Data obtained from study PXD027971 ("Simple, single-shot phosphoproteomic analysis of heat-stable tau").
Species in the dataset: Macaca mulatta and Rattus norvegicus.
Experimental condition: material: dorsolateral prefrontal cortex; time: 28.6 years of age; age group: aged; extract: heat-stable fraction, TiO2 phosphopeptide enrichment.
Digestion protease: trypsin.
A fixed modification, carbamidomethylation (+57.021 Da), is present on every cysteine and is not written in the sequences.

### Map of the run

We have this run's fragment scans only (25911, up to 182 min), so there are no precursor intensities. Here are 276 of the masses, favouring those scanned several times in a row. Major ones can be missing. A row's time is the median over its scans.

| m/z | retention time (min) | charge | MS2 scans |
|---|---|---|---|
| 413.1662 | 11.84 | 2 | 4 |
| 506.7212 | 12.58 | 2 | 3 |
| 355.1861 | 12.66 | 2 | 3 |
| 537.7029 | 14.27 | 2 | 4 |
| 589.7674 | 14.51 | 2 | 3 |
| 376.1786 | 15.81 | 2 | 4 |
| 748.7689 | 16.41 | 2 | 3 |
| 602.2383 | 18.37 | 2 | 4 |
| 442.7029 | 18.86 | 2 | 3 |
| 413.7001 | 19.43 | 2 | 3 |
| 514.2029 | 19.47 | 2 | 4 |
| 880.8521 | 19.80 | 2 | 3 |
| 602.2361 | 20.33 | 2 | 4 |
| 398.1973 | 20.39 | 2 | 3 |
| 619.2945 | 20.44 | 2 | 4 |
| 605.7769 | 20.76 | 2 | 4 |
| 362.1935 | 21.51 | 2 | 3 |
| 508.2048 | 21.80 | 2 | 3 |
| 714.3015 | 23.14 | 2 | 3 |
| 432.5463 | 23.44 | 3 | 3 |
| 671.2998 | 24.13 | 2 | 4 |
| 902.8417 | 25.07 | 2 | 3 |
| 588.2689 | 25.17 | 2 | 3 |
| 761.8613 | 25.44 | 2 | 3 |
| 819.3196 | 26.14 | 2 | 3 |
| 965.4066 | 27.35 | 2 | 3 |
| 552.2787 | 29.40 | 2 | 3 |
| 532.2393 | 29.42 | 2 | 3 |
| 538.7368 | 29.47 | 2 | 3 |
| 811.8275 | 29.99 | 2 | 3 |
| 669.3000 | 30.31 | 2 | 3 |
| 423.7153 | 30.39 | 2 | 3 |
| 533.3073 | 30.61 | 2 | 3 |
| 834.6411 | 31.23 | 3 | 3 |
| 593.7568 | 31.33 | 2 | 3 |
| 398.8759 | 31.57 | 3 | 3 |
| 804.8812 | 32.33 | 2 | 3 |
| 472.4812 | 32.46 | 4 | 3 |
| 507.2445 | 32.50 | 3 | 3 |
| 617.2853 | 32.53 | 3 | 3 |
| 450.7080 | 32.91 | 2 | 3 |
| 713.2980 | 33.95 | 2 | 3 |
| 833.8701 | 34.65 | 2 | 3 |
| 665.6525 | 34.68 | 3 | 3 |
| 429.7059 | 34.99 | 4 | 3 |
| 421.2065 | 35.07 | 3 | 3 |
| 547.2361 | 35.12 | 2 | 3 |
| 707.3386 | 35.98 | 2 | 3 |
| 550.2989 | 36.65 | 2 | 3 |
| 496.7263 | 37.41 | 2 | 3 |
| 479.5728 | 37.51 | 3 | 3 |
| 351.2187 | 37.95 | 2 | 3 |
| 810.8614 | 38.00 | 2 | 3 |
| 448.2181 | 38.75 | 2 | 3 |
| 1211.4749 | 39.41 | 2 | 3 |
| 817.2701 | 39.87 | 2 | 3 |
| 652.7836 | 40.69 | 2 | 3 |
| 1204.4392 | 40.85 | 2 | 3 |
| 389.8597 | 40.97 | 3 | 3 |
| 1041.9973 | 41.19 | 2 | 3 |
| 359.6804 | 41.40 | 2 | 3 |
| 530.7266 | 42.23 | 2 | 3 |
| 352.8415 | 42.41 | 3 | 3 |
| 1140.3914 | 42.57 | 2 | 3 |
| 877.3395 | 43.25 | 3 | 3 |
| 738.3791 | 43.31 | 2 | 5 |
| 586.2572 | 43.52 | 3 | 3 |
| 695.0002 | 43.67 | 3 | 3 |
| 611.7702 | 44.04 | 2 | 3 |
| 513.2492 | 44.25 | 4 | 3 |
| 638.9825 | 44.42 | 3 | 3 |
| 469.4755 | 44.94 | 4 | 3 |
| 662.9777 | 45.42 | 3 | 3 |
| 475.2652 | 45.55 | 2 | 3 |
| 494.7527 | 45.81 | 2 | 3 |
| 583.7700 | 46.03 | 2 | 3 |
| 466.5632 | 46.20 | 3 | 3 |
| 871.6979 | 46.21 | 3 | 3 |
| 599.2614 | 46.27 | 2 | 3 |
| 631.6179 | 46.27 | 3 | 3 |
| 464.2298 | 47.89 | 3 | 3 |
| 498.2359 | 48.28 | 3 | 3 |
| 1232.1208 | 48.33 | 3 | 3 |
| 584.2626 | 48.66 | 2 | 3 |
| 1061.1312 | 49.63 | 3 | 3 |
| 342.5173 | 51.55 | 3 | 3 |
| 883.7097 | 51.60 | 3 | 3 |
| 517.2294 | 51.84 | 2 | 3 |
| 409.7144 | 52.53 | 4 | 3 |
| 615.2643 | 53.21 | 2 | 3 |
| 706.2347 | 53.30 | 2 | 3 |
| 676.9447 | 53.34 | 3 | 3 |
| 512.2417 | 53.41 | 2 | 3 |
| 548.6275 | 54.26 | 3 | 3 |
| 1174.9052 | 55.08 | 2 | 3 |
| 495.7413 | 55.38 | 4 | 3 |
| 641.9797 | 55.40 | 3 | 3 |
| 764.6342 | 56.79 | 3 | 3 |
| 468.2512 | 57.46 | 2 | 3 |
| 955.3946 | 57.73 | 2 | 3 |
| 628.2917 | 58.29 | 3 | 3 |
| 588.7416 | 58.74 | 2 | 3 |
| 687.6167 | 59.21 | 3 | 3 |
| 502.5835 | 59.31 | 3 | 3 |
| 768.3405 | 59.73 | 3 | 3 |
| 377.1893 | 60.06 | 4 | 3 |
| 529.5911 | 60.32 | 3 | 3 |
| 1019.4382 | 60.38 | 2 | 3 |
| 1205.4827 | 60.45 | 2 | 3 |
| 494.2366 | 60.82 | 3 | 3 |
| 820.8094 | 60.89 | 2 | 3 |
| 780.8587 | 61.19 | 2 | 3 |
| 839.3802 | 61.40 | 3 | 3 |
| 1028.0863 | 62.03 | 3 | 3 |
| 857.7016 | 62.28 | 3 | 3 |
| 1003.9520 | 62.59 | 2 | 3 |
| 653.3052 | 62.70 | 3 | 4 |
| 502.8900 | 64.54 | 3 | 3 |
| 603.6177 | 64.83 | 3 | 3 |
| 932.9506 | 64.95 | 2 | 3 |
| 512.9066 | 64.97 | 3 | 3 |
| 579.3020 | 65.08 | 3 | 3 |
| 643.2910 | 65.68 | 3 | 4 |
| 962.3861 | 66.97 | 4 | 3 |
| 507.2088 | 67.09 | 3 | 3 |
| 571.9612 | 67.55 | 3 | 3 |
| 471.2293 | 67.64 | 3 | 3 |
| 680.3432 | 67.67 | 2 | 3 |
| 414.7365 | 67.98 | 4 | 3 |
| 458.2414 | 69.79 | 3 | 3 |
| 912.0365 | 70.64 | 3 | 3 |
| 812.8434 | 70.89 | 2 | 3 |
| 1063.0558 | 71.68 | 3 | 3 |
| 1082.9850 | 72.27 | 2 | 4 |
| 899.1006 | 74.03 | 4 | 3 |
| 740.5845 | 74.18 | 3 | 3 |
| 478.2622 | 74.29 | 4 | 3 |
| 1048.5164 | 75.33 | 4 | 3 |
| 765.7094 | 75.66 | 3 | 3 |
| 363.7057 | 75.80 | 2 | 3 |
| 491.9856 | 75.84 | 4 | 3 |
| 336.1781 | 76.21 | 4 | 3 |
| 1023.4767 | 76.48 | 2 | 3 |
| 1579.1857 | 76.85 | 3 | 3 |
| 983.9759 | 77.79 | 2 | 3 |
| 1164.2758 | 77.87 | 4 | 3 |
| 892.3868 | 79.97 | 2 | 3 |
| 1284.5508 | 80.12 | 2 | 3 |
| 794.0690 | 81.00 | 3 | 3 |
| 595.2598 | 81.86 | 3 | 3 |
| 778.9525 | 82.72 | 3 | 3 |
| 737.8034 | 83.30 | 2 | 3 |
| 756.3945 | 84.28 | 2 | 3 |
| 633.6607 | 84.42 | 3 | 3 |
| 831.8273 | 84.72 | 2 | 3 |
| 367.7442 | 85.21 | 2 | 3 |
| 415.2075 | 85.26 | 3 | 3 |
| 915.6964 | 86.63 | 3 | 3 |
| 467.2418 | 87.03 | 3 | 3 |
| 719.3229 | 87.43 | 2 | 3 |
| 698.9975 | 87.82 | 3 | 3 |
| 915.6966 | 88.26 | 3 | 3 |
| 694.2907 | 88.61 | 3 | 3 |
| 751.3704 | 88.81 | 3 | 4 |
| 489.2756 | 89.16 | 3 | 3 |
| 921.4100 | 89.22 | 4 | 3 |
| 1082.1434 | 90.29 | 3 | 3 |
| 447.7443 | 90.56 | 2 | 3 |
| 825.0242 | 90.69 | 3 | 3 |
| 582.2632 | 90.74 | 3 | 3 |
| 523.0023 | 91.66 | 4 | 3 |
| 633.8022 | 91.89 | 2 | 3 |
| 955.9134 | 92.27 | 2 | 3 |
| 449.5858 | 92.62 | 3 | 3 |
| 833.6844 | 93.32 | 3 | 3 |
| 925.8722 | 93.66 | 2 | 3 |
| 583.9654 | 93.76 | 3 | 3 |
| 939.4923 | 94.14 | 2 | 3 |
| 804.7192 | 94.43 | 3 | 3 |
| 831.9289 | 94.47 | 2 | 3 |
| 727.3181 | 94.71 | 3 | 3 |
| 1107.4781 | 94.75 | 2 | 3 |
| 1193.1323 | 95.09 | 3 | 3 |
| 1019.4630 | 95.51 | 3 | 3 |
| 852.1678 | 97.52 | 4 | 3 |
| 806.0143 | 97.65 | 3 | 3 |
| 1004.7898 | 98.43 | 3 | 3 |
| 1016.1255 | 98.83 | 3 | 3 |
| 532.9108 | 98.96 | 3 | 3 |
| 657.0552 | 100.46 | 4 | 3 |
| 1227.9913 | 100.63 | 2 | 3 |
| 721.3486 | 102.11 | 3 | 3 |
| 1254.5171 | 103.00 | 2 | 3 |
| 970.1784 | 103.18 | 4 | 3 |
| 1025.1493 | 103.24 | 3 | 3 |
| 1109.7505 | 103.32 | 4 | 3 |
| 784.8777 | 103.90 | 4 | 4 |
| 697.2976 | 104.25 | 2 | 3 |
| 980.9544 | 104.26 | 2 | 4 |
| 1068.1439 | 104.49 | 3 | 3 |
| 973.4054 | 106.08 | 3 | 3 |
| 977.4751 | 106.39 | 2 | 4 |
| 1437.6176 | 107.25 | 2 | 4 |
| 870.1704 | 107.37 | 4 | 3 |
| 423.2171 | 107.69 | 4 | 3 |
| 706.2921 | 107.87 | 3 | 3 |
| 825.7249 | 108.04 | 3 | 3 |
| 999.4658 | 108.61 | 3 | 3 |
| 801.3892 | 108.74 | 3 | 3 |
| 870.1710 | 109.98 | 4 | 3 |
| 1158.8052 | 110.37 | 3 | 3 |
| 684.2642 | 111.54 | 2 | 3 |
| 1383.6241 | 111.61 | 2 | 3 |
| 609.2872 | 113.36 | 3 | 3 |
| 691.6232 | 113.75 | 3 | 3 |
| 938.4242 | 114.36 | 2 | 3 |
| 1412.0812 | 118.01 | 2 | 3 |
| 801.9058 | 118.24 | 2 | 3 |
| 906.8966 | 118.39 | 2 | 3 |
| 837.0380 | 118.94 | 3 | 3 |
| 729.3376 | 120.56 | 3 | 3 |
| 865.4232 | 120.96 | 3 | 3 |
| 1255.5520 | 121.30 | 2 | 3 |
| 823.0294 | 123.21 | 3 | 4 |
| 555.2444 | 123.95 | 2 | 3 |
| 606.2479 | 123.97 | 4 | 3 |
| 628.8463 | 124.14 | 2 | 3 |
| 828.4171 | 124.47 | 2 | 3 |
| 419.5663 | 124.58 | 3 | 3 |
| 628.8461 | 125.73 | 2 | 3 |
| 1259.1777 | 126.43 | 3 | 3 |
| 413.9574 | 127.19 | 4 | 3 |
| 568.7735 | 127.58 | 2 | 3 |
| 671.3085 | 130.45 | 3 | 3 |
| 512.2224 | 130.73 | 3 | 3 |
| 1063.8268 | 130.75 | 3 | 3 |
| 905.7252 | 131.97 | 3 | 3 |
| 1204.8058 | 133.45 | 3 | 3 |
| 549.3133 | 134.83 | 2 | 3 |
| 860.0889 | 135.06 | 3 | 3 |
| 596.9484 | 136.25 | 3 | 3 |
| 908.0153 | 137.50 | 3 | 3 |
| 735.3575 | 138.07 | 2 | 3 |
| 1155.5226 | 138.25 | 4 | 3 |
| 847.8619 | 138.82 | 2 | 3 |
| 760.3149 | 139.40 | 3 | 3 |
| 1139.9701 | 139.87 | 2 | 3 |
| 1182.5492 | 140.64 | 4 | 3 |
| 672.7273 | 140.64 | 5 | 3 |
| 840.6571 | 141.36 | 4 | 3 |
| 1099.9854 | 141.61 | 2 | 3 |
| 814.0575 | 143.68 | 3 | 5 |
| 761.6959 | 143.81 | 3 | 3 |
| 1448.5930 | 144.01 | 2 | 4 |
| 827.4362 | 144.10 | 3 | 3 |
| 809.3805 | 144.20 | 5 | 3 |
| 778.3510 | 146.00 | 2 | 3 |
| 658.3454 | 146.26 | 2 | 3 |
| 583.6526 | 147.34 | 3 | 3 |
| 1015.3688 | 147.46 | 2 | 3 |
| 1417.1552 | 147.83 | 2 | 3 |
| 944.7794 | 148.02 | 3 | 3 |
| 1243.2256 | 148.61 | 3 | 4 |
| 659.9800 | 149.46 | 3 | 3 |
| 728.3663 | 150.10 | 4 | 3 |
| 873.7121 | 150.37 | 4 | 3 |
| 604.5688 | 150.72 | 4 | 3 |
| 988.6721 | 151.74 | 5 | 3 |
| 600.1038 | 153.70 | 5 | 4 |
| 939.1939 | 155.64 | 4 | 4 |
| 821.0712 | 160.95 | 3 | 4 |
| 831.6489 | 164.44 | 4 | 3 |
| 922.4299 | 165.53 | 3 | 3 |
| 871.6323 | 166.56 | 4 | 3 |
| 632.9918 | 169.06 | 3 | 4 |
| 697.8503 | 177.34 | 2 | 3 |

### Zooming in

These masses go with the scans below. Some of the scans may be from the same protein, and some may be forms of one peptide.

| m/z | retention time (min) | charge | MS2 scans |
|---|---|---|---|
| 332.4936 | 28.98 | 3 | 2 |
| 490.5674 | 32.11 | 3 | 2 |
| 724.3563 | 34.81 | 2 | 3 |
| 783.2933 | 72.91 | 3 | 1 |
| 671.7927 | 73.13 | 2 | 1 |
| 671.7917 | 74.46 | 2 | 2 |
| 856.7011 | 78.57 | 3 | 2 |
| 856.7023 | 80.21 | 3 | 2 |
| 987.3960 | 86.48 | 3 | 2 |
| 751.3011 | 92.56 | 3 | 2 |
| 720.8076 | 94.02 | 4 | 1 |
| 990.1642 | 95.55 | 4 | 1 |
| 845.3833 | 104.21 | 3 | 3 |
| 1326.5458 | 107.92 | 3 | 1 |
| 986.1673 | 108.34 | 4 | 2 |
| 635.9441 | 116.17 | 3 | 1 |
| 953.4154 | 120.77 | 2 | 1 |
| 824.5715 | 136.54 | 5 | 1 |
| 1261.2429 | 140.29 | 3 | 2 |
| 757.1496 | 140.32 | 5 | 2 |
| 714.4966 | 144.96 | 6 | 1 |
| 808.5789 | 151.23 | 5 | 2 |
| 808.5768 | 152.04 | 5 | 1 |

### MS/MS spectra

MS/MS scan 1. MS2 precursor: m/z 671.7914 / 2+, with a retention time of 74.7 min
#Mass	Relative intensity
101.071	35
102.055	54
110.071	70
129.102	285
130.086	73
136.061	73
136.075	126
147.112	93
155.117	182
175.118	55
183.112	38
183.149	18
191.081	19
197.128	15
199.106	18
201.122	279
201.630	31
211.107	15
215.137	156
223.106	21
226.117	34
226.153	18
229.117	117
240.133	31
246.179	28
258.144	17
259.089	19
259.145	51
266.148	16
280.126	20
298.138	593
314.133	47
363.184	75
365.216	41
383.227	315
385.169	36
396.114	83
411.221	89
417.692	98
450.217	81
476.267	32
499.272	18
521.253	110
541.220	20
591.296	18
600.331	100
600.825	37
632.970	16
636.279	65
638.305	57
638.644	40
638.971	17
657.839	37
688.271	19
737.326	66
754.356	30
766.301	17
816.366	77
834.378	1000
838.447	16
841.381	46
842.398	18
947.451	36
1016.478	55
Fragment annotation:
- 102.055: Imm-E
- 129.102: y1-H2O
- 130.086: y1-NH3
- 147.112: y1
- 199.106: int PT
- 201.122: a2
- 211.107: b2-H2O
- 229.117: b2
- 258.144: y2-H2O
- 298.138: b3-H3PO4
- 314.133: int PTD
- 363.184: y3
- 385.169: int PTDA
- 396.114: b3
- 411.221: b4-H3PO4
- 417.692: y8++
- 450.217: y4
- 521.253: y5
- 636.279: y6
- 737.326: y7
- 816.366: y8-H2O
- 834.378: y8
- 1016.478: y10-H3PO4
Top hit: DLS[Phospho]IPTDASSEK
Probability correct: 99%

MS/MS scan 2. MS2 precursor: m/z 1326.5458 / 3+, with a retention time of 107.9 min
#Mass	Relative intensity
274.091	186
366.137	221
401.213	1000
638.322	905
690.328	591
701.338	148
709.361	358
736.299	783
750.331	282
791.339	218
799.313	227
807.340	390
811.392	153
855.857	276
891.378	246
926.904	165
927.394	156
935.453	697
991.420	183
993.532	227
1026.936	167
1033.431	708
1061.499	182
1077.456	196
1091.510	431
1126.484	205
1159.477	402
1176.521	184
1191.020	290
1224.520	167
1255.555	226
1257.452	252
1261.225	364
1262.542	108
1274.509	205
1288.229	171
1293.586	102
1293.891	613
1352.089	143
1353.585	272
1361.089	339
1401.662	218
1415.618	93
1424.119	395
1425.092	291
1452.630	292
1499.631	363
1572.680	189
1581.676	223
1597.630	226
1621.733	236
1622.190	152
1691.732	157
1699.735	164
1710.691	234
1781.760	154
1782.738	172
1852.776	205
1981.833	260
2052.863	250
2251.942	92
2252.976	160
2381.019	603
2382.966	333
Fragment annotation:
- 401.213: y3
- 638.322: y6-H3PO4
- 690.328: b6
- 709.361: y7-H3PO4
- 736.299: y6
- 750.331: y14-H3PO4++
- 791.339: b13++
- 799.313: y14++
- 807.340: y7
- 855.857: b14++
- 891.378: b15++
- 926.904: b16++
- 935.453: y9-H3PO4
- 991.420: b17++
- 1026.936: b18++
- 1033.431: y9
- 1077.456: b9
- 1126.484: b20++
- 1159.477: y11-H3PO4
- 1191.020: b21++
- 1224.520: b10
- 1257.452: y11
- 1274.509: y12-H3PO4
- 1293.891: precursor-H3PO4+++
- 1352.089: b24-H2O++
- 1361.089: b24++
- 1424.119: b26-H3PO4++
- 1452.630: b12
- 1499.631: y14-H3PO4
- 1572.680: b29-H3PO4++
- 1581.676: b13
- 1597.630: y14
- 1699.735: y16-H3PO4
- 1781.760: b15
- 1852.776: b16
- 1981.833: b17
- 2052.863: b18
- 2251.942: b20
- 2381.019: b21
Top hit: RPSPHDEEEFEVEEAAEAQAEPKDGS[Phospho]PEAPAS[Phospho]PER
Probability correct: 99%

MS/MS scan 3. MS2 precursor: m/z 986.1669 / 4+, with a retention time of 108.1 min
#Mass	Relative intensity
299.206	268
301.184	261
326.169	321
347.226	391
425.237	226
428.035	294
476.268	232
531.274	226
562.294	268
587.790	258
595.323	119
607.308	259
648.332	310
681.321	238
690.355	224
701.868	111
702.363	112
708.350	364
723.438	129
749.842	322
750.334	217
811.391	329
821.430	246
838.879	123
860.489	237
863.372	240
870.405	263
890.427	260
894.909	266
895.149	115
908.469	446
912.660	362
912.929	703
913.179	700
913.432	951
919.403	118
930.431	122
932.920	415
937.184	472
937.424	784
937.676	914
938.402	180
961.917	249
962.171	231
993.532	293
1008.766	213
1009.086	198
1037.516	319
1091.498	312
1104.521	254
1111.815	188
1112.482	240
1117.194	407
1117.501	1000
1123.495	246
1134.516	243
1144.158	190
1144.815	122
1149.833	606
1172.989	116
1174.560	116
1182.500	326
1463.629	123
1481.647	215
Fragment annotation:
- 299.206: b3
- 347.226: y3
- 476.268: y4
- 587.790: y10++
- 607.308: y5
- 690.355: y6-H2O
- 701.868: b13++
- 708.350: y6
- 723.438: b7
- 821.430: y7
- 860.489: b8
- 908.469: y8
- 1037.516: y9
- 1174.560: y10
Top hit: VAKPDLVHQEAVDKEES[Phospho]YES[Phospho]S[Phospho]GEHESLTMESLK
Probability correct: 40%
Competing matches: VAKPDLVHQEAVDKEES[Phospho]Y[Phospho]ES[Phospho]SGEHESLTMESLK (prob. 15%); VAKPDLVHQEAVDKEES[Phospho]Y[Phospho]ESS[Phospho]GEHESLTMESLK (prob. 15%); VAKPDLVHQEAVDKEESY[Phospho]ES[Phospho]S[Phospho]GEHESLTMESLK (prob. 15%)

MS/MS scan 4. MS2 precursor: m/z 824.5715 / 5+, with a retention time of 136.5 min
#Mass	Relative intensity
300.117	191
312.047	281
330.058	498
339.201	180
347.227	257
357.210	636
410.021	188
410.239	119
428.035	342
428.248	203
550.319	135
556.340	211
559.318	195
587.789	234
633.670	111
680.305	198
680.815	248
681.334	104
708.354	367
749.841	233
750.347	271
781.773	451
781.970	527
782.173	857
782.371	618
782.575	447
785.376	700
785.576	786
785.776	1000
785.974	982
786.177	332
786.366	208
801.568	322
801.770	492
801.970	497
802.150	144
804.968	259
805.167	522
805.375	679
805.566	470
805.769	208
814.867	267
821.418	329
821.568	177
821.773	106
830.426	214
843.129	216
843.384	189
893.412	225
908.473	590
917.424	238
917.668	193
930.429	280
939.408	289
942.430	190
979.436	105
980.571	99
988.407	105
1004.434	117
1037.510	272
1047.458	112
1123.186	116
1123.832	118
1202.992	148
Fragment annotation:
- 339.201: b3-H2O
- 347.227: y3
- 357.210: b3
- 410.239: b4-H2O
- 428.248: b4
- 550.319: b10-H2O++
- 556.340: b5
- 559.318: b10++
- 587.789: y10++
- 680.815: y12++
- 708.354: y6
- 804.968: precursor-H3PO4^5
- 805.167: precursor-H3PO4^5 iso1
- 805.375: precursor-H3PO4^5 iso2
- 821.418: b15-H2O++
- 830.426: b15++
- 908.473: y8
- 939.408: b24+++
- 980.571: b9
- 988.407: y17-H3PO4++
- 1037.510: y9
Top hit: EKVAKPDLVHQEAVDKEES[Phospho]YES[Phospho]SGEHESLTMESLK
Probability correct: 25%
Competing matches: EKVAKPDLVHQEAVDKEES[Phospho]YESS[Phospho]GEHESLTMESLK (prob. 20%); EKVAKPDLVHQEAVDKEES[Phospho]Y[Phospho]ESSGEHESLTMESLK (prob. 15%); EKVAKPDLVHQEAVDKEESYES[Phospho]S[Phospho]GEHESLTMESLK (prob. 10%)

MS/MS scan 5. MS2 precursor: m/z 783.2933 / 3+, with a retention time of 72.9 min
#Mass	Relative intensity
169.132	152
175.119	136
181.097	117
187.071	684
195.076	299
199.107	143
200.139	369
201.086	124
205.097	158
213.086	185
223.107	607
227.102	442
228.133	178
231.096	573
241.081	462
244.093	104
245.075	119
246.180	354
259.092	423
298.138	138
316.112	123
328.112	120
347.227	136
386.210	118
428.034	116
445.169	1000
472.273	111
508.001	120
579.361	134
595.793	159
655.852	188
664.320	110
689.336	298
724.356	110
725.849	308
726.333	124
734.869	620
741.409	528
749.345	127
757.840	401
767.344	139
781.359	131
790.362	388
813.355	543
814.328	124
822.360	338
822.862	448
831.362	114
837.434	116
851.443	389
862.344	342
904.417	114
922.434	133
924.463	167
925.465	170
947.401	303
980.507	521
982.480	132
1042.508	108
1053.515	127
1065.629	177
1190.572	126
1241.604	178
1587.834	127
Fragment annotation:
- 231.096: a2
- 241.081: b2-H2O
- 259.092: b2
- 328.112: b3-H3PO4
- 347.227: y3
- 595.793: y10++
- 724.356: y6
- 831.362: y15-H3PO4++
- 837.434: y7
- 924.463: y8
- 925.465: y8 iso1
- 1053.515: y9
- 1190.572: y10
Top hit: EES[Phospho]YES[Phospho]SGEHESLTM[Oxidation]ESLK
Probability correct: 35%
Competing matches: EESYES[Phospho]S[Phospho]GEHESLTM[Oxidation]ESLK (prob. 25%); EES[Phospho]YESS[Phospho]GEHESLTM[Oxidation]ESLK (prob. 15%); EESY[Phospho]ES[Phospho]SGEHESLTM[Oxidation]ESLK (prob. 15%)

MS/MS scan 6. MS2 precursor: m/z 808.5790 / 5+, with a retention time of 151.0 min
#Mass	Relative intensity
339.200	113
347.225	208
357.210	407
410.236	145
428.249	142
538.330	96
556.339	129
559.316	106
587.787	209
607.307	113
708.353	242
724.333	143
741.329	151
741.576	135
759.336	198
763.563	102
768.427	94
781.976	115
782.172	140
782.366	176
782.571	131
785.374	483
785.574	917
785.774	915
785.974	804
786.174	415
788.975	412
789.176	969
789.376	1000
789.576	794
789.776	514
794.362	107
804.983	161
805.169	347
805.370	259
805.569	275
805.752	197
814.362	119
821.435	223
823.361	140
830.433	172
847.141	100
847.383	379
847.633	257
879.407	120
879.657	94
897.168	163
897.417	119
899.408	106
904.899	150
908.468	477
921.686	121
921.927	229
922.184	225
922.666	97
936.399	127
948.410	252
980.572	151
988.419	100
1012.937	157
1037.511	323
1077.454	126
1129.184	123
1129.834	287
Fragment annotation:
- 339.200: b3-H2O
- 347.225: y3
- 357.210: b3
- 410.236: b4-H2O
- 428.249: b4
- 538.330: b5-H2O
- 556.339: b5
- 559.316: b10++
- 587.787: y10++
- 607.307: y5
- 708.353: y6
- 724.333: y13++
- 768.427: b7
- 788.975: precursor-H3PO4^5
- 789.176: precursor-H3PO4^5 iso1
- 789.376: precursor-H3PO4^5 iso2
- 789.576: precursor-H3PO4^5 iso3
- 805.169: precursor-NH3^5
- 805.370: precursor-NH3^5 iso1
- 805.569: precursor-NH3^5 iso2
- 821.435: y7
- 823.361: y15-H3PO4++
- 830.433: b15++
- 904.899: y16-H3PO4++
- 908.468: y8
- 948.410: y17-H3PO4++
- 980.572: b9
- 1012.937: y18-H3PO4++
- 1037.511: y9
- 1077.454: y19-H3PO4++
Top hit: EKVAKPDLVHQEAVDKEESYES[Phospho]SGEHESLTMESLK
Probability correct: 85%
Competing matches: EKVAKPDLVHQEAVDKEESYESS[Phospho]GEHESLTMESLK (prob. 10%)

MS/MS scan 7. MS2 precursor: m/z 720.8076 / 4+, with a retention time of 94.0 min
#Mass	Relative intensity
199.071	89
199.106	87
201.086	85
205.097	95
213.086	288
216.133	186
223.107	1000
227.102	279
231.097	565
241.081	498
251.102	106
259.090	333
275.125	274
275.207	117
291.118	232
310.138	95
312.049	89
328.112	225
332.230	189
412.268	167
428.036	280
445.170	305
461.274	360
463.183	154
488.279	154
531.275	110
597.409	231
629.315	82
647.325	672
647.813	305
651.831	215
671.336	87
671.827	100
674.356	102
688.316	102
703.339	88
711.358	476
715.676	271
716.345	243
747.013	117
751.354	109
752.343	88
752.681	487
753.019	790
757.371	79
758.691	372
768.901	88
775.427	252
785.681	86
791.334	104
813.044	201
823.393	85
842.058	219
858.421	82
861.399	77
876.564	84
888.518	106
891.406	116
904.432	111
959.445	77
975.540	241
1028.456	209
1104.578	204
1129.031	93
Fragment annotation:
- 231.097: a2
- 241.081: b2-H2O
- 259.090: b2
- 275.207: y2
- 328.112: b3-H2O
- 332.230: y3
- 461.274: y4
- 488.279: y9++
- 629.315: y6-H2O
- 647.325: y6
- 768.901: y14++
- 775.427: y7
- 791.334: y21+++
- 888.518: y8
- 975.540: y9
- 1104.578: y10
Top hit: EESYES[Phospho]SGEHESLTMESLKADEGKK
Probability correct: 35%
Competing matches: EES[Phospho]YESSGEHESLTMESLKADEGKK (prob. 25%); EESYESS[Phospho]GEHESLTMESLKADEGKK (prob. 15%)

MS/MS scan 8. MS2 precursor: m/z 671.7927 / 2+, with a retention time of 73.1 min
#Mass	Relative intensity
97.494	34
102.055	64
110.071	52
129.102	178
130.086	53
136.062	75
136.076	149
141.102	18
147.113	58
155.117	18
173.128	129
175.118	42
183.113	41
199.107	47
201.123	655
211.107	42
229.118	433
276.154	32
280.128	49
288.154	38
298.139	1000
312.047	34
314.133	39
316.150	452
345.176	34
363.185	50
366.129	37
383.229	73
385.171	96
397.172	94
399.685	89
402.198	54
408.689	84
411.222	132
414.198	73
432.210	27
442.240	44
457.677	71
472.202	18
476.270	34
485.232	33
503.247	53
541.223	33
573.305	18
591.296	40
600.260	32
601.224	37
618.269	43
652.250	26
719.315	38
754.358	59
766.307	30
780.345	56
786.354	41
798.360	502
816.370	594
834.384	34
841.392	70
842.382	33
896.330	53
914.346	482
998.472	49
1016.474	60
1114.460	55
The same precursor as scan 1, but 2 min earlier. A modification may sit on another residue here, which would move the fragments between the two sites. The peaks in common include scan 1's b2, y1 and y3.
Fragment annotation:
- 102.055: Imm-E
- 129.102: y1-H2O
- 130.086: y1-NH3
- 147.113: y1
- 199.107: int PT
- 201.123: a2
- 211.107: b2-H2O
- 229.118: b2
- 276.154: y2
- 288.154: a3
- 298.139: b3-H2O
- 314.133: int PTD
- 316.150: b3
- 345.176: y3-H2O
- 363.185: y3
- 385.171: int PTDA
- 408.689: y8-H3PO4++
- 411.222: b4-H2O
- 432.210: y4-H3PO4
- 457.677: y8++
- 503.247: y5-H3PO4
- 601.224: y5
- 618.269: y6-H3PO4
- 719.315: y7-H3PO4
- 816.370: y8-H3PO4
- 896.330: y8-H2O
- 914.346: y8
- 1016.474: y10-H3PO4
- 1114.460: y10
Top hit: DLSIPTDAS[Phospho]SEK
Probability correct: 95%

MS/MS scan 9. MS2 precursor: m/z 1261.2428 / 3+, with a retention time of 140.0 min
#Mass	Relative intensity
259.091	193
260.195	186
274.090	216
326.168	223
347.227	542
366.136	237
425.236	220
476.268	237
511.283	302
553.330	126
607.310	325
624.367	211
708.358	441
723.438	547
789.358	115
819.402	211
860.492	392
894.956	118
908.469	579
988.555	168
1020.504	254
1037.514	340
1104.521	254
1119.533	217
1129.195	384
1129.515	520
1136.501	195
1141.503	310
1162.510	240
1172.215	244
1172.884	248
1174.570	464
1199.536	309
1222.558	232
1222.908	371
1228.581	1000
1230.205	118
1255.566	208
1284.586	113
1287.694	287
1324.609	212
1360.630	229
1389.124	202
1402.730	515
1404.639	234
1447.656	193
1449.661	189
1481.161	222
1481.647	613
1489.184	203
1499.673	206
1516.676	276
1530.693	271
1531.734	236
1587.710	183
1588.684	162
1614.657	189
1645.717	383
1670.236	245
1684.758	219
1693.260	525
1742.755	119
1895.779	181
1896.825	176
Compared with scan 6, the neutral mass is about 257.15 Da lighter. The peaks in common include scan 6's y3, y5, y6, y8 and y9. Moved by the same mass: scan 6's b7 to 511.283 (b5 here).
Fragment annotation:
- 259.091: int EE
- 260.195: y2
- 326.168: int PDL
- 347.227: y3
- 425.236: int PDLV
- 476.268: y4
- 511.283: b5
- 607.310: y5
- 624.367: b6
- 708.358: y6
- 723.438: b7
- 860.492: b8
- 894.956: b16++
- 908.469: y8
- 988.555: b9
- 1037.514: y9
- 1141.503: y20-H3PO4++
- 1174.570: y10
- 1228.581: precursor-H3PO4+++
- 1255.566: precursor-NH3+++
- 1287.694: b12
- 1360.630: y12
- 1402.730: b13
- 1447.656: y13
- 1516.676: y14-H3PO4
- 1530.693: y27-H3PO4++
- 1614.657: y14
- 1645.717: y15-H3PO4
- 1693.260: y30-H3PO4++
Top hit: VAKPDLVHQEAVDKEESYES[Phospho]SGEHESLTMESLK
Probability correct: 65%
Competing matches: VAKPDLVHQEAVDKEESYESS[Phospho]GEHESLTMESLK (prob. 30%)

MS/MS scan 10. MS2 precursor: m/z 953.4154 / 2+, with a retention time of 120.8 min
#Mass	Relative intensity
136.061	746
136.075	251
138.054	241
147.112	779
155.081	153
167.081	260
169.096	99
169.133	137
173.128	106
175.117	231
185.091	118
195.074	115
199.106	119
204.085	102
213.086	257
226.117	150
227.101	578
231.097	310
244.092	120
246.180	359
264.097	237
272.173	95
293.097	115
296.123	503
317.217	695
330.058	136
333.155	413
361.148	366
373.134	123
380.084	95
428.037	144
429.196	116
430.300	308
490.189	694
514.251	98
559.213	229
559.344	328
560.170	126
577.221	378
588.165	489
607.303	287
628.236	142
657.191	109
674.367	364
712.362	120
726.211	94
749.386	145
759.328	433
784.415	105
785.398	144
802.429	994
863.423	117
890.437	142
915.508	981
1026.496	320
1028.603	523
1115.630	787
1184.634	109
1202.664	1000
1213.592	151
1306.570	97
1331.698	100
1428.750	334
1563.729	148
Fragment annotation:
- 147.112: y1
- 199.106: int PE-CO
- 213.086: b2-H3PO4
- 227.101: int PE
- 244.092: int QD
- 246.180: y2
- 317.217: y3
- 373.134: int QDE
- 380.084: b3-H3PO4
- 429.196: int DEIA
- 430.300: y4
- 514.251: int PESSL
- 559.344: y5
- 674.367: y6
- 749.386: y14-H3PO4++
- 784.415: y7-H2O
- 785.398: y7-NH3
- 802.429: y7
- 915.508: y8
- 1028.603: y9
- 1115.630: y10
- 1184.634: y11-H2O
- 1202.664: y11
- 1331.698: y12
- 1428.750: y13
Top hit: ET[Phospho]S[Phospho]PESSLIQDEIAVK
Probability correct: 90%

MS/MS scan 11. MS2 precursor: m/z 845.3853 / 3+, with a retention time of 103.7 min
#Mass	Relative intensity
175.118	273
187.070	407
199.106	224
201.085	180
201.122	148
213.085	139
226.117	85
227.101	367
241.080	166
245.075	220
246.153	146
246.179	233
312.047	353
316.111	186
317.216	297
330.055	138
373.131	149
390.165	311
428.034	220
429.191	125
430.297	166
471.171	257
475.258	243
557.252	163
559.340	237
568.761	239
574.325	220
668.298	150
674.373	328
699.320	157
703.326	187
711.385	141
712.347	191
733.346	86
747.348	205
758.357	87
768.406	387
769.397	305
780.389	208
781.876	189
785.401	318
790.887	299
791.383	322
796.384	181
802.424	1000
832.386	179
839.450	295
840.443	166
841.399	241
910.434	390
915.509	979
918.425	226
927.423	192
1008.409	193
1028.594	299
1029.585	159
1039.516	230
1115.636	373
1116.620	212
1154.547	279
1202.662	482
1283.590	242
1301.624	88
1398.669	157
Relative to scan 10, this peptide measures about 628.32 Da heavier. Shared peaks include that scan's y4, y5, y6, y7, y8, y9, y10 and y11.
Fragment annotation:
- 187.070: b2
- 246.179: y2
- 316.111: b3
- 317.216: y3
- 373.131: b4
- 430.297: y4
- 559.340: y5
- 674.373: y6
- 758.357: b7
- 785.401: y7-NH3
- 802.424: y7
- 841.399: b8-H3PO4
- 915.509: y8
- 1008.409: b9-H3PO4
- 1028.594: y9
- 1115.636: y10
- 1202.662: y11
Top hit: ADEGKKET[Phospho]S[Phospho]PESSLIQDEIAVK
Probability correct: 95%

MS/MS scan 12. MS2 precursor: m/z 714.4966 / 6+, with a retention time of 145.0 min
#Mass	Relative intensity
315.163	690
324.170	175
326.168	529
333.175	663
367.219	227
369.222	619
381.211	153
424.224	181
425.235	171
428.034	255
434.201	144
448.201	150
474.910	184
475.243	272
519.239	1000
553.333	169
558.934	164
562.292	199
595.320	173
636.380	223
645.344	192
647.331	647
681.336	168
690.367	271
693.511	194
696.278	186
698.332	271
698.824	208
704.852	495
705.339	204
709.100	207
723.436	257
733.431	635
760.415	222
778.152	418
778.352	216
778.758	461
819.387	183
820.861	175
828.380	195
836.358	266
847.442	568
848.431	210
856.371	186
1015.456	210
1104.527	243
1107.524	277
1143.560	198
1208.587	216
Fragment annotation:
- 315.163: y3-H2O
- 324.170: y6++
- 326.168: y9+++
- 333.175: y3
- 424.224: y8++
- 425.235: int PDLV
- 448.201: y4
- 519.239: y5
- 558.934: y15+++
- 562.292: int PDLVH
- 647.331: y6
- 704.852: y13++
- 723.436: b7
- 760.415: y7
- 847.442: y8
- 1107.524: y10
- 1208.587: y11
Top hit: VAKPDLVHQEAVDKEES[Phospho]YESSGEHESLTMESLKADEGK
Probability correct: 25%
Competing matches: VAKPDLVHQEAVDKEESYES[Phospho]SGEHESLTMESLKADEGK (prob. 25%); VAKPDLVHQEAVDKEESYESS[Phospho]GEHESLTMESLKADEGK (prob. 20%); VAKPDLVHQEAVDKEESYESSGEHES[Phospho]LTMESLKADEGK (prob. 15%)

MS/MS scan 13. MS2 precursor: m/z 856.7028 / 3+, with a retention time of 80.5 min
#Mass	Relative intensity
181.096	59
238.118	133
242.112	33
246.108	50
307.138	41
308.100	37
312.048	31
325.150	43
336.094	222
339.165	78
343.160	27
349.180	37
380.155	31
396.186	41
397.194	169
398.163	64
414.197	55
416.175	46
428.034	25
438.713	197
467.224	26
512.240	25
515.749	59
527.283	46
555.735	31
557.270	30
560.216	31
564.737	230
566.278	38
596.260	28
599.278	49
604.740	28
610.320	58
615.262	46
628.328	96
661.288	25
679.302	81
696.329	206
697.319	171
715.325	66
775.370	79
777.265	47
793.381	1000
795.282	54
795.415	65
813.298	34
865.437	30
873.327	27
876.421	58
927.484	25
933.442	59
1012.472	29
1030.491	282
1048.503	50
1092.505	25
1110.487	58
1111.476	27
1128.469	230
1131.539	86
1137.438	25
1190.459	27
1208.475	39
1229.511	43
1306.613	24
Fragment annotation:
- 242.112: int PGS
- 246.108: b3
- 336.094: int PGT[Phospho]
- 343.160: int TPGS
- 349.180: y3
- 397.194: y7++
- 414.197: int PGSTA
- 416.175: b5-H3PO4
- 438.713: y8-H3PO4++
- 467.224: y9-H3PO4++
- 512.240: y4
- 515.749: y10-H3PO4++
- 527.283: int PGSTAI
- 555.735: y10-H2O++
- 564.737: y10++
- 566.278: y11-H3PO4++
- 599.278: y5
- 615.262: y11++
- 679.302: y6-NH3
- 696.329: y6
- 715.325: b8-H3PO4
- 775.370: y7-H2O
- 793.381: y7
- 795.282: b8-H2O
- 813.298: b8
- 876.421: y8-H3PO4
- 933.442: y9-H3PO4
- 1030.491: y10-H3PO4
- 1128.469: y10
- 1131.539: y11-H3PO4
- 1137.438: b12-H2O
- 1208.475: b13-H2O
- 1229.511: y11
Top hit: SGTST[Phospho]PTTPGSTAITPGT[Phospho]PPSYSSR
Probability correct: 55%
Competing matches: SGTS[Phospho]TPTTPGSTAITPGT[Phospho]PPSYSSR (prob. 30%); SGTSTPTT[Phospho]PGSTAITPGT[Phospho]PPSYSSR (prob. 10%)

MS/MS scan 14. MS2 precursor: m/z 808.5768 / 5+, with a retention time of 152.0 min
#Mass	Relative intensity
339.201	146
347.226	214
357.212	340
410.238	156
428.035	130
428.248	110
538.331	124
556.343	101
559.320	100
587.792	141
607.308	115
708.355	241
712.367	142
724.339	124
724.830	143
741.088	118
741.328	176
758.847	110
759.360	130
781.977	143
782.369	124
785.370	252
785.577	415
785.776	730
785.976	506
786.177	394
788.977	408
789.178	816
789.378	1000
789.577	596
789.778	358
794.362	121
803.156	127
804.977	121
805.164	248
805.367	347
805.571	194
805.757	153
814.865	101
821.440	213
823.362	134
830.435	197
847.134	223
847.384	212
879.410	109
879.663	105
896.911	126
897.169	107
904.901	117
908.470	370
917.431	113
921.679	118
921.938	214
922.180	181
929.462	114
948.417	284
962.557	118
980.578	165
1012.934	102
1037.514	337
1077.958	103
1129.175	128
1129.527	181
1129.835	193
The same precursor as scan 6. Recurring here: that scan's y3, y5, y6, y7, y8, y9, y10++ and y13++.
Fragment annotation:
- 339.201: b3-H2O
- 347.226: y3
- 357.212: b3
- 410.238: b4-H2O
- 428.248: b4
- 538.331: b5-H2O
- 556.343: b5
- 559.320: b10++
- 587.792: y10++
- 607.308: y5
- 708.355: y6
- 724.339: y13++
- 758.847: y14-H3PO4++
- 788.977: precursor-H3PO4^5
- 789.178: precursor-H3PO4^5 iso1
- 789.378: precursor-H3PO4^5 iso2
- 789.577: precursor-H3PO4^5 iso3
- 804.977: precursor-H2O^5
- 805.164: precursor-NH3^5
- 805.367: precursor-NH3^5 iso1
- 805.571: precursor-NH3^5 iso2
- 821.440: y7
- 823.362: y15-H3PO4++
- 830.435: b15++
- 904.901: y16-H3PO4++
- 908.470: y8
- 948.417: y17-H3PO4++
- 962.557: b9-H2O
- 980.578: b9
- 1012.934: y18-H3PO4++
- 1037.514: y9
Top hit: EKVAKPDLVHQEAVDKEESYES[Phospho]SGEHESLTMESLK
Probability correct: 85%
Competing matches: EKVAKPDLVHQEAVDKEESYESS[Phospho]GEHESLTMESLK (prob. 10%)

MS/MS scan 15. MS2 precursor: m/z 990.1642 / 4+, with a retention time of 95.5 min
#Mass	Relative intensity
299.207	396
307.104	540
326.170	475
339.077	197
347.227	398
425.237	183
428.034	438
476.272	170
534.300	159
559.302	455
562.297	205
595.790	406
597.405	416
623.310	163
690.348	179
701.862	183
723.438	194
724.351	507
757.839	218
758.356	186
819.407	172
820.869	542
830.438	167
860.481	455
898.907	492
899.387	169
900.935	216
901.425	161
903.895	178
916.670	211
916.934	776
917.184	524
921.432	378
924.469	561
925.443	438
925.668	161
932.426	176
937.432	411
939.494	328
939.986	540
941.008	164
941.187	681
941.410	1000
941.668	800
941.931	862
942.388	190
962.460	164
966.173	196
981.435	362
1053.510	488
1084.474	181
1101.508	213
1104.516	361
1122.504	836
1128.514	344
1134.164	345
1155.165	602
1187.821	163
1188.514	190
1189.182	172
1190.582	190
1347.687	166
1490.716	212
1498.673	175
Fragment annotation:
- 299.207: b3
- 347.227: y3
- 476.272: y4
- 559.302: b10++
- 595.790: y10++
- 623.310: y5
- 701.862: b13++
- 723.438: b7
- 724.351: y6
- 830.438: b15++
- 924.469: y8
- 1053.510: y9
- 1190.582: y10
Top hit: VAKPDLVHQEAVDKEES[Phospho]YES[Phospho]S[Phospho]GEHESLTM[Oxidation]ESLK
Probability correct: 35%
Competing matches: VAKPDLVHQEAVDKEESY[Phospho]ES[Phospho]S[Phospho]GEHESLTM[Oxidation]ESLK (prob. 20%); VAKPDLVHQEAVDKEES[Phospho]Y[Phospho]ES[Phospho]SGEHESLTM[Oxidation]ESLK (prob. 15%); VAKPDLVHQEAVDKEES[Phospho]Y[Phospho]ESS[Phospho]GEHESLTM[Oxidation]ESLK (prob. 15%)

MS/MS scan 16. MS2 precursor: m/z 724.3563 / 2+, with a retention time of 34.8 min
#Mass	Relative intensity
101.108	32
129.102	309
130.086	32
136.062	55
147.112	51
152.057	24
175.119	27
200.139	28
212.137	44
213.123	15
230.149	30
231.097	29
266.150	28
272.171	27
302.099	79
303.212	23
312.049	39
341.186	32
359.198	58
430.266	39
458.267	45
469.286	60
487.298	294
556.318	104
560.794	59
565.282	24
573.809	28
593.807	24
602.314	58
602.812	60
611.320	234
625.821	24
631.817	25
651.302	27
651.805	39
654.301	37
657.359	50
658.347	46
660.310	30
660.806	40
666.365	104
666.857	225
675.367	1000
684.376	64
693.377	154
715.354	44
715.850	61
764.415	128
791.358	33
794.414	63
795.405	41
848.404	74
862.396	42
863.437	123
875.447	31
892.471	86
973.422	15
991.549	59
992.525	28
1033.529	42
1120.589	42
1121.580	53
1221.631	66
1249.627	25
Fragment annotation:
- 101.108: a1
- 129.102: y1-H2O
- 130.086: y1-NH3
- 147.112: y1
- 212.137: b2-H2O
- 213.123: b2-NH3
- 230.149: b2
- 231.097: int TE
- 303.212: y2
- 341.186: b3-H2O
- 359.198: b3
- 430.266: a4
- 458.267: b4
- 469.286: y4-H2O
- 487.298: y4
- 556.318: y5-H3PO4
- 560.794: y10-H3PO4++
- 602.314: b11-H3PO4++
- 602.812: b11-H3PO4++ iso1
- 611.320: y11-H3PO4++
- 651.302: b11++
- 651.805: y11-NH3++
- 654.301: y5
- 657.359: b6
- 660.310: y11++
- 660.806: y11++ iso1
- 675.367: precursor-H3PO4++
- 693.377: y6-H3PO4
- 715.354: precursor-H2O++
- 715.850: precursor-NH3++
- 764.415: y7-H3PO4
- 791.358: y6
- 794.414: b7
- 862.396: y7
- 863.437: b8-H3PO4
- 892.471: y8-H3PO4
- 973.422: y8-NH3
- 991.549: y9-H3PO4
- 1120.589: y10-H3PO4
- 1221.631: y11-H3PO4
Top hit: KTEVQAHS[Phospho]PSRK
Probability correct: 98%

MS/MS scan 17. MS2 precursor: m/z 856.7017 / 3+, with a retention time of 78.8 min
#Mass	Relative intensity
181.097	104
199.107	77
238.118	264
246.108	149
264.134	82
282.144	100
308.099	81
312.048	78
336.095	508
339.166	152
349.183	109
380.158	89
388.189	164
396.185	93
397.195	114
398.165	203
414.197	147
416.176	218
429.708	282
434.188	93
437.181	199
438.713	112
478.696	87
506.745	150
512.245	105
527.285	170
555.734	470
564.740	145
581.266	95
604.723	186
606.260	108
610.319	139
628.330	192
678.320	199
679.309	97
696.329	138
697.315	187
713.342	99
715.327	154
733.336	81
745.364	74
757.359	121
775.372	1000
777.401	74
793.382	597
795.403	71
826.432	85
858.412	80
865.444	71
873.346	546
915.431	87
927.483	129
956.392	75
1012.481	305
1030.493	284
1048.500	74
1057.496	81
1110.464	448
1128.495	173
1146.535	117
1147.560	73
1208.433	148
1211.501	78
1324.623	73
Fragment annotation:
- 181.097: int TP-H2O
- 199.107: int TP
- 246.108: b3
- 264.134: int PPS-H2O
- 282.144: int PPS
- 336.095: int PGT[Phospho]
- 388.189: y7-H3PO4++
- 414.197: int PGSTA
- 416.176: b5-H2O
- 434.188: b5
- 437.181: y7++
- 478.696: y8-H3PO4++
- 527.285: int PGSTAI
- 555.734: y10-H3PO4++
- 581.266: y5-H3PO4
- 604.723: y10++
- 606.260: y11-H3PO4++
- 678.320: y6-H3PO4
- 715.327: b8-H2O
- 733.336: b8
- 775.372: y7-H3PO4
- 873.346: y7
- 956.392: y8-H3PO4
- 1057.496: b12-H2O
- 1110.464: y10-H3PO4
- 1128.495: b13-H2O
- 1146.535: b13
- 1208.433: y10
- 1211.501: y11-H3PO4
Top hit: SGTSTPTTPGSTAITPGT[Phospho]PPSYSS[Phospho]R
Probability correct: 35%
Competing matches: SGTSTPTTPGSTAITPGT[Phospho]PPSYS[Phospho]SR (prob. 25%); SGTSTPTTPGSTAITPGT[Phospho]PPS[Phospho]YSSR (prob. 20%); SGTSTPTTPGSTAIT[Phospho]PGTPPS[Phospho]YSSR (prob. 5%)

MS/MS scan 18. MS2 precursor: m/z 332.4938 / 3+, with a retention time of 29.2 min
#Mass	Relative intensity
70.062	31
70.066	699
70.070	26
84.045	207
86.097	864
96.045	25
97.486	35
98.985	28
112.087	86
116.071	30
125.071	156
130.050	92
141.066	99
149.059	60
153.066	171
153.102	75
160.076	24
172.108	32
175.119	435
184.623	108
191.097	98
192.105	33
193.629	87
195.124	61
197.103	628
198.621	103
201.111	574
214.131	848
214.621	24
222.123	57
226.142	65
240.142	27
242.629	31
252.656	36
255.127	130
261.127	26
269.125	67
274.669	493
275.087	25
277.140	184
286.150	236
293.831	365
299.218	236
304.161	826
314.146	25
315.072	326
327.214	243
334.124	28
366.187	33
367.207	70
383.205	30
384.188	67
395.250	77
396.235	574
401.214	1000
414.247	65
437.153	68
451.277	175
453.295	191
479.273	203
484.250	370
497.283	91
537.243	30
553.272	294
Fragment annotation:
- 70.066: Imm-P
- 84.045: Imm-E-H2O
- 86.097: Imm-L/I
- 112.087: Imm-R-NH3
- 175.119: y1
- 192.105: y3-H2O++
- 197.103: b2-NH3
- 198.621: b4-H2O++
- 201.111: y3++
- 214.131: b2
- 242.629: y4-H3PO4++
- 286.150: y2-H2O
- 299.218: a3
- 304.161: y2
- 327.214: b3
- 383.205: y3-H2O
- 384.188: y3-NH3
- 396.235: b4-H2O
- 401.214: y3
- 414.247: b4
- 484.250: y4-H3PO4
- 497.283: b5-H3PO4
Top hit: GRIST[Phospho]PER
Probability correct: 98%

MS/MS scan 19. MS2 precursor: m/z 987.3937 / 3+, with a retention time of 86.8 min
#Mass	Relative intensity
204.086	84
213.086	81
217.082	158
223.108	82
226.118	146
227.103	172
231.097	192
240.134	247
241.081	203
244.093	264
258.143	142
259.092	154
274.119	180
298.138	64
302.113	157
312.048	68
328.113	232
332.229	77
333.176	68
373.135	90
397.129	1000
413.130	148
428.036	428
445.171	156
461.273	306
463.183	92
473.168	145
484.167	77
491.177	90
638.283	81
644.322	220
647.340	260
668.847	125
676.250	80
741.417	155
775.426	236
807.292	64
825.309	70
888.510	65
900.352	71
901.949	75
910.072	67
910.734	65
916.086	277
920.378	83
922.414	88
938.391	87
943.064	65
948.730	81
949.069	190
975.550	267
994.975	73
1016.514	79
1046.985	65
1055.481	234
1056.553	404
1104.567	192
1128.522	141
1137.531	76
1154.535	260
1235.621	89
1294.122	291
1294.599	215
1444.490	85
Fragment annotation:
- 231.097: a2
- 241.081: b2-H2O
- 259.092: b2
- 328.113: b3-H3PO4
- 332.229: y3
- 373.135: int ADEG
- 461.273: y4
- 491.177: b4-H3PO4
- 647.340: y6
- 668.847: y12++
- 775.426: y7
- 888.510: y8
- 901.949: y16++
- 975.550: y9
- 994.975: y18++
- 1137.531: y21-H3PO4++
- 1235.621: y11
Top hit: EES[Phospho]YES[Phospho]SGEHESLTMESLKADEGKK
Probability correct: 55%
Competing matches: EES[Phospho]YESS[Phospho]GEHESLTMESLKADEGKK (prob. 35%); EESYES[Phospho]S[Phospho]GEHESLTMESLKADEGKK (prob. 5%)

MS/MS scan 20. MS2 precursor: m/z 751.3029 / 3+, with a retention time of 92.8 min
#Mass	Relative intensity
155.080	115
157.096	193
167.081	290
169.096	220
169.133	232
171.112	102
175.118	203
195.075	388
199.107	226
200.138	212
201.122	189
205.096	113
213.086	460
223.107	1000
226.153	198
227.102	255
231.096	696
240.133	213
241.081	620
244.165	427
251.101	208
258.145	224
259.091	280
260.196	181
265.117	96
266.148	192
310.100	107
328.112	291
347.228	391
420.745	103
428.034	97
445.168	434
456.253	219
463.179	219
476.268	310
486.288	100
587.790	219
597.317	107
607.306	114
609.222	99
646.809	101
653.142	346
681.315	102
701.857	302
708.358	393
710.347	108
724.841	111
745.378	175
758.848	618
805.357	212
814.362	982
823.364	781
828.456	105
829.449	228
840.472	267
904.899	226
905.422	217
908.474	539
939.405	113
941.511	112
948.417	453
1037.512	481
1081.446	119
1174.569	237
Against scan 14, this peptide measures about 1786.96 Da lighter. Recurring here: scan 14's y3, y5, y6, y8, y9 and y10++.
Fragment annotation:
- 231.096: a2
- 241.081: b2-H2O
- 259.091: b2
- 260.196: y2
- 328.112: b3-H2O
- 347.228: y3
- 476.268: y4
- 587.790: y10++
- 607.306: y5
- 708.358: y6
- 758.848: y14-H3PO4++
- 823.364: y15-H3PO4++
- 904.899: y16-H3PO4++
- 908.474: y8
- 948.417: y17-H3PO4++
- 1037.512: y9
- 1174.569: y10
Top hit: EESYES[Phospho]SGEHESLTMESLK
Probability correct: 65%
Competing matches: EESYESS[Phospho]GEHESLTMESLK (prob. 35%)

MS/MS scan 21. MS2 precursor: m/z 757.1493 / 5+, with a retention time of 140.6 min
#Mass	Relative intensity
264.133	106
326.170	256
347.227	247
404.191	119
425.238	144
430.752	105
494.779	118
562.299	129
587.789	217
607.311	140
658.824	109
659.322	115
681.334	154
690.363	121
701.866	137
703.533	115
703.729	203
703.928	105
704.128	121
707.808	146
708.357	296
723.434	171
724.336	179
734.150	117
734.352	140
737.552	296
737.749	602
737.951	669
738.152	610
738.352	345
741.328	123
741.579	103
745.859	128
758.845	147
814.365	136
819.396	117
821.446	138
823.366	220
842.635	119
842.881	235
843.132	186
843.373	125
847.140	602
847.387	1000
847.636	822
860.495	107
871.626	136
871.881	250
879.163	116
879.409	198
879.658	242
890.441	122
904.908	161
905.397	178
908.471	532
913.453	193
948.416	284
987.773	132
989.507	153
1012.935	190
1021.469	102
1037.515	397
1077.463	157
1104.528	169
Relative to scan 14, this peptide measures about 257.14 Da lighter. Recurring here: scan 14's y3, y5, y6, y7, y8, y9, y10++ and y13++. Shifted by that mass, divided by the ion's charge: that scan's b9 to 723.434 (b7 here), b10++ to 430.752 (b8++ here), b15++ to 701.866 (b13++ here).
Fragment annotation:
- 326.170: int PDL
- 347.227: y3
- 425.238: int PDLV
- 430.752: b8++
- 494.779: b9++
- 562.299: int PDLVH
- 587.789: y10++
- 607.311: y5
- 701.866: b13++
- 708.357: y6
- 723.434: b7
- 724.336: y13++
- 737.552: precursor-H3PO4^5
- 737.749: precursor-H3PO4^5 iso1
- 737.951: precursor-H3PO4^5 iso2
- 738.152: precursor-H3PO4^5 iso3
- 758.845: y14-H3PO4++
- 821.446: y7
- 823.366: y15-H3PO4++
- 860.495: b8
- 904.908: y16-H3PO4++
- 908.471: y8
- 948.416: y17-H3PO4++
- 1012.935: y18-H3PO4++
- 1037.515: y9
- 1077.463: y19-H3PO4++
Top hit: VAKPDLVHQEAVDKEESYES[Phospho]SGEHESLTMESLK
Probability correct: 85%
Competing matches: VAKPDLVHQEAVDKEESYESS[Phospho]GEHESLTMESLK (prob. 15%)

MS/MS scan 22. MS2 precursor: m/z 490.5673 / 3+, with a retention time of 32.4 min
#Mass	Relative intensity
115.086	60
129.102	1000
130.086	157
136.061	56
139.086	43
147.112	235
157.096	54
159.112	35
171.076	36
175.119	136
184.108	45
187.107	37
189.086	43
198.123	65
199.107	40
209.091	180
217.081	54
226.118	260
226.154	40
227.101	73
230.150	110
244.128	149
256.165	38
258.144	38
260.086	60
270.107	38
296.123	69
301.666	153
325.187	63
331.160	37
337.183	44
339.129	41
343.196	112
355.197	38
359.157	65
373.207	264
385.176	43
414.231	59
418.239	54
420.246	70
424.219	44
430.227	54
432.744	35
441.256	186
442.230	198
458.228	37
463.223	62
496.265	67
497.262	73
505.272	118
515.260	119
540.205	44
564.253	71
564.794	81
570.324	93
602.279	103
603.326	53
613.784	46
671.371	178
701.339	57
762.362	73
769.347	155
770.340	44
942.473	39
Fragment annotation:
- 129.102: y1-H2O
- 130.086: y1-NH3
- 147.112: y1
- 157.096: int GV
- 187.107: y3++
- 226.118: b2-H2O
- 227.101: b2-NH3
- 230.150: int TK
- 244.128: b2
- 258.144: y2-H2O
- 260.086: int SDG
- 325.187: b3-H2O
- 343.196: b3
- 355.197: y3-H2O
- 359.157: int VSDG
- 373.207: y3
- 385.176: y6++
- 414.231: y8-H3PO4++
- 430.227: b4
- 442.230: y4-H3PO4
- 463.223: y8++
- 515.260: y10-H3PO4++
- 540.205: y4
- 564.253: y10++
- 564.794: y11-H3PO4++
- 570.324: y5-H3PO4
- 602.279: b6
- 613.784: y11++
- 671.371: y6-H3PO4
- 701.339: b7
- 769.347: y6
Top hit: DKVSDGVTKS[Phospho]PEK
Probability correct: 99%

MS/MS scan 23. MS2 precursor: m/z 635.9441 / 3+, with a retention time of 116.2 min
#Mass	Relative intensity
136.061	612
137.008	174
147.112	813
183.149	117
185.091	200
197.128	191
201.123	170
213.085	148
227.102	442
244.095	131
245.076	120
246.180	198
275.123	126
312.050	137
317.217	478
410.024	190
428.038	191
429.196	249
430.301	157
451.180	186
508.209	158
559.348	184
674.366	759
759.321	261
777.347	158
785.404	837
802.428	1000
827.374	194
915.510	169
Fragment annotation:
- 147.112: y1
- 213.085: b2-H2O
- 227.102: int PE
- 245.076: int DE
- 246.180: y2
- 317.217: y3
- 429.196: int DEIA
- 430.301: y4
- 559.348: y5
- 674.366: y6
- 785.404: y7-NH3
- 802.428: y7
- 915.510: y8
Top hit: ETS[Phospho]PESS[Phospho]LIQDEIAVK
Probability correct: 30%
Competing matches: ETS[Phospho]PES[Phospho]SLIQDEIAVK (prob. 30%); ET[Phospho]S[Phospho]PESSLIQDEIAVK (prob. 15%); ETSPES[Phospho]S[Phospho]LIQDEIAVK (prob. 10%)

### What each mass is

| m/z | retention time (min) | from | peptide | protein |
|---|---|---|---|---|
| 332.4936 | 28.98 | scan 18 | GRIST[Phospho]PER | Microtubule-associated protein (G7N8T0) |
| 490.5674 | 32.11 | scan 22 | DKVSDGVTKS[Phospho]PEK | Microtubule-associated protein (G7N8T0) |
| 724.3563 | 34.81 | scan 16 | KTEVQAHS[Phospho]PSRK | Microtubule-associated protein (G7N8T0) |
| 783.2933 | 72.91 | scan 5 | EES[Phospho]YES[Phospho]SGEHESLTM[Oxidation]ESLK (site uncertain) | Microtubule-associated protein (G7N8T0) |
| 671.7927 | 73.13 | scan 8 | DLSIPTDAS[Phospho]SEK | Microtubule-associated protein (G7N8T0) |
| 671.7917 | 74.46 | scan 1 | DLS[Phospho]IPTDASSEK | Microtubule-associated protein (G7N8T0) |
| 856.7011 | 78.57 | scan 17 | SGTSTPTTPGSTAITPGT[Phospho]PPSYSS[Phospho]R (site uncertain) | Microtubule-associated protein (G7N8T0) |
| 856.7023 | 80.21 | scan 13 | SGTST[Phospho]PTTPGSTAITPGT[Phospho]PPSYSSR (site uncertain) | Microtubule-associated protein (G7N8T0) |
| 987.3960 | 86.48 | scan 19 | EES[Phospho]YES[Phospho]SGEHESLTMESLKADEGKK (site uncertain) | Microtubule-associated protein (G7N8T0) |
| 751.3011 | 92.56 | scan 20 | EESYES[Phospho]SGEHESLTMESLK (site uncertain) | Microtubule-associated protein (G7N8T0) |
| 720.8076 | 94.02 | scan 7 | EESYES[Phospho]SGEHESLTMESLKADEGKK (only a guess) | Microtubule-associated protein (G7N8T0), if the peptide is right |
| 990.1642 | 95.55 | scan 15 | VAKPDLVHQEAVDKEES[Phospho]YES[Phospho]S[Phospho]GEHESLTM[Oxidation]ESLK (site uncertain) | Microtubule-associated protein (G7N8T0) |
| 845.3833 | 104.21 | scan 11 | ADEGKKET[Phospho]S[Phospho]PESSLIQDEIAVK | Microtubule-associated protein (G7N8T0) |
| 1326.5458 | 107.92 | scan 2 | RPSPHDEEEFEVEEAAEAQAEPKDGS[Phospho]PEAPAS[Phospho]PER | Microtubule-associated protein (G7N8T0) |
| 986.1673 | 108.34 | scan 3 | VAKPDLVHQEAVDKEES[Phospho]YES[Phospho]S[Phospho]GEHESLTMESLK (site uncertain) | Microtubule-associated protein (G7N8T0) |
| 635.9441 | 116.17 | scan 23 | ETS[Phospho]PESS[Phospho]LIQDEIAVK (site uncertain) | Microtubule-associated protein (G7N8T0) |
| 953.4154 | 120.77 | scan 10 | ET[Phospho]S[Phospho]PESSLIQDEIAVK | Microtubule-associated protein (G7N8T0) |
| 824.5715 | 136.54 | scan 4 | EKVAKPDLVHQEAVDKEES[Phospho]YES[Phospho]SGEHESLTMESLK (only a guess) | Microtubule-associated protein (G7N8T0), if the peptide is right |
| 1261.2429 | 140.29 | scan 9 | VAKPDLVHQEAVDKEESYES[Phospho]SGEHESLTMESLK (site uncertain) | Microtubule-associated protein (G7N8T0) |
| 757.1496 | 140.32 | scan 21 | VAKPDLVHQEAVDKEESYES[Phospho]SGEHESLTMESLK (site uncertain) | Microtubule-associated protein (G7N8T0) |
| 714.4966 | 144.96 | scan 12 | VAKPDLVHQEAVDKEES[Phospho]YESSGEHESLTMESLKADEGK (site uncertain) | Microtubule-associated protein (G7N8T0) |
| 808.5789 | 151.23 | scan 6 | EKVAKPDLVHQEAVDKEESYES[Phospho]SGEHESLTMESLK (site uncertain) | Microtubule-associated protein (G7N8T0) |
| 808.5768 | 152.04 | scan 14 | EKVAKPDLVHQEAVDKEESYES[Phospho]SGEHESLTMESLK (site uncertain) | Microtubule-associated protein (G7N8T0) |

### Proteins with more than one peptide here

- Scans 1, 2, 3, 5, 6, 8, 9, 10, 11, 12, 13, 14, 15, 16, 17, 18, 19, 20, 21, 22 and 23: 13 peptides of Microtubule-associated protein (EGK_04746, G7N8T0). These scans cover residues 1003-1014, 1112-1168, 1322-1356, 1436-1443, 1473-1484, 1525-1537 and 1588-1612 of its 1827 residues. Scans 4 and 7 may belong here too.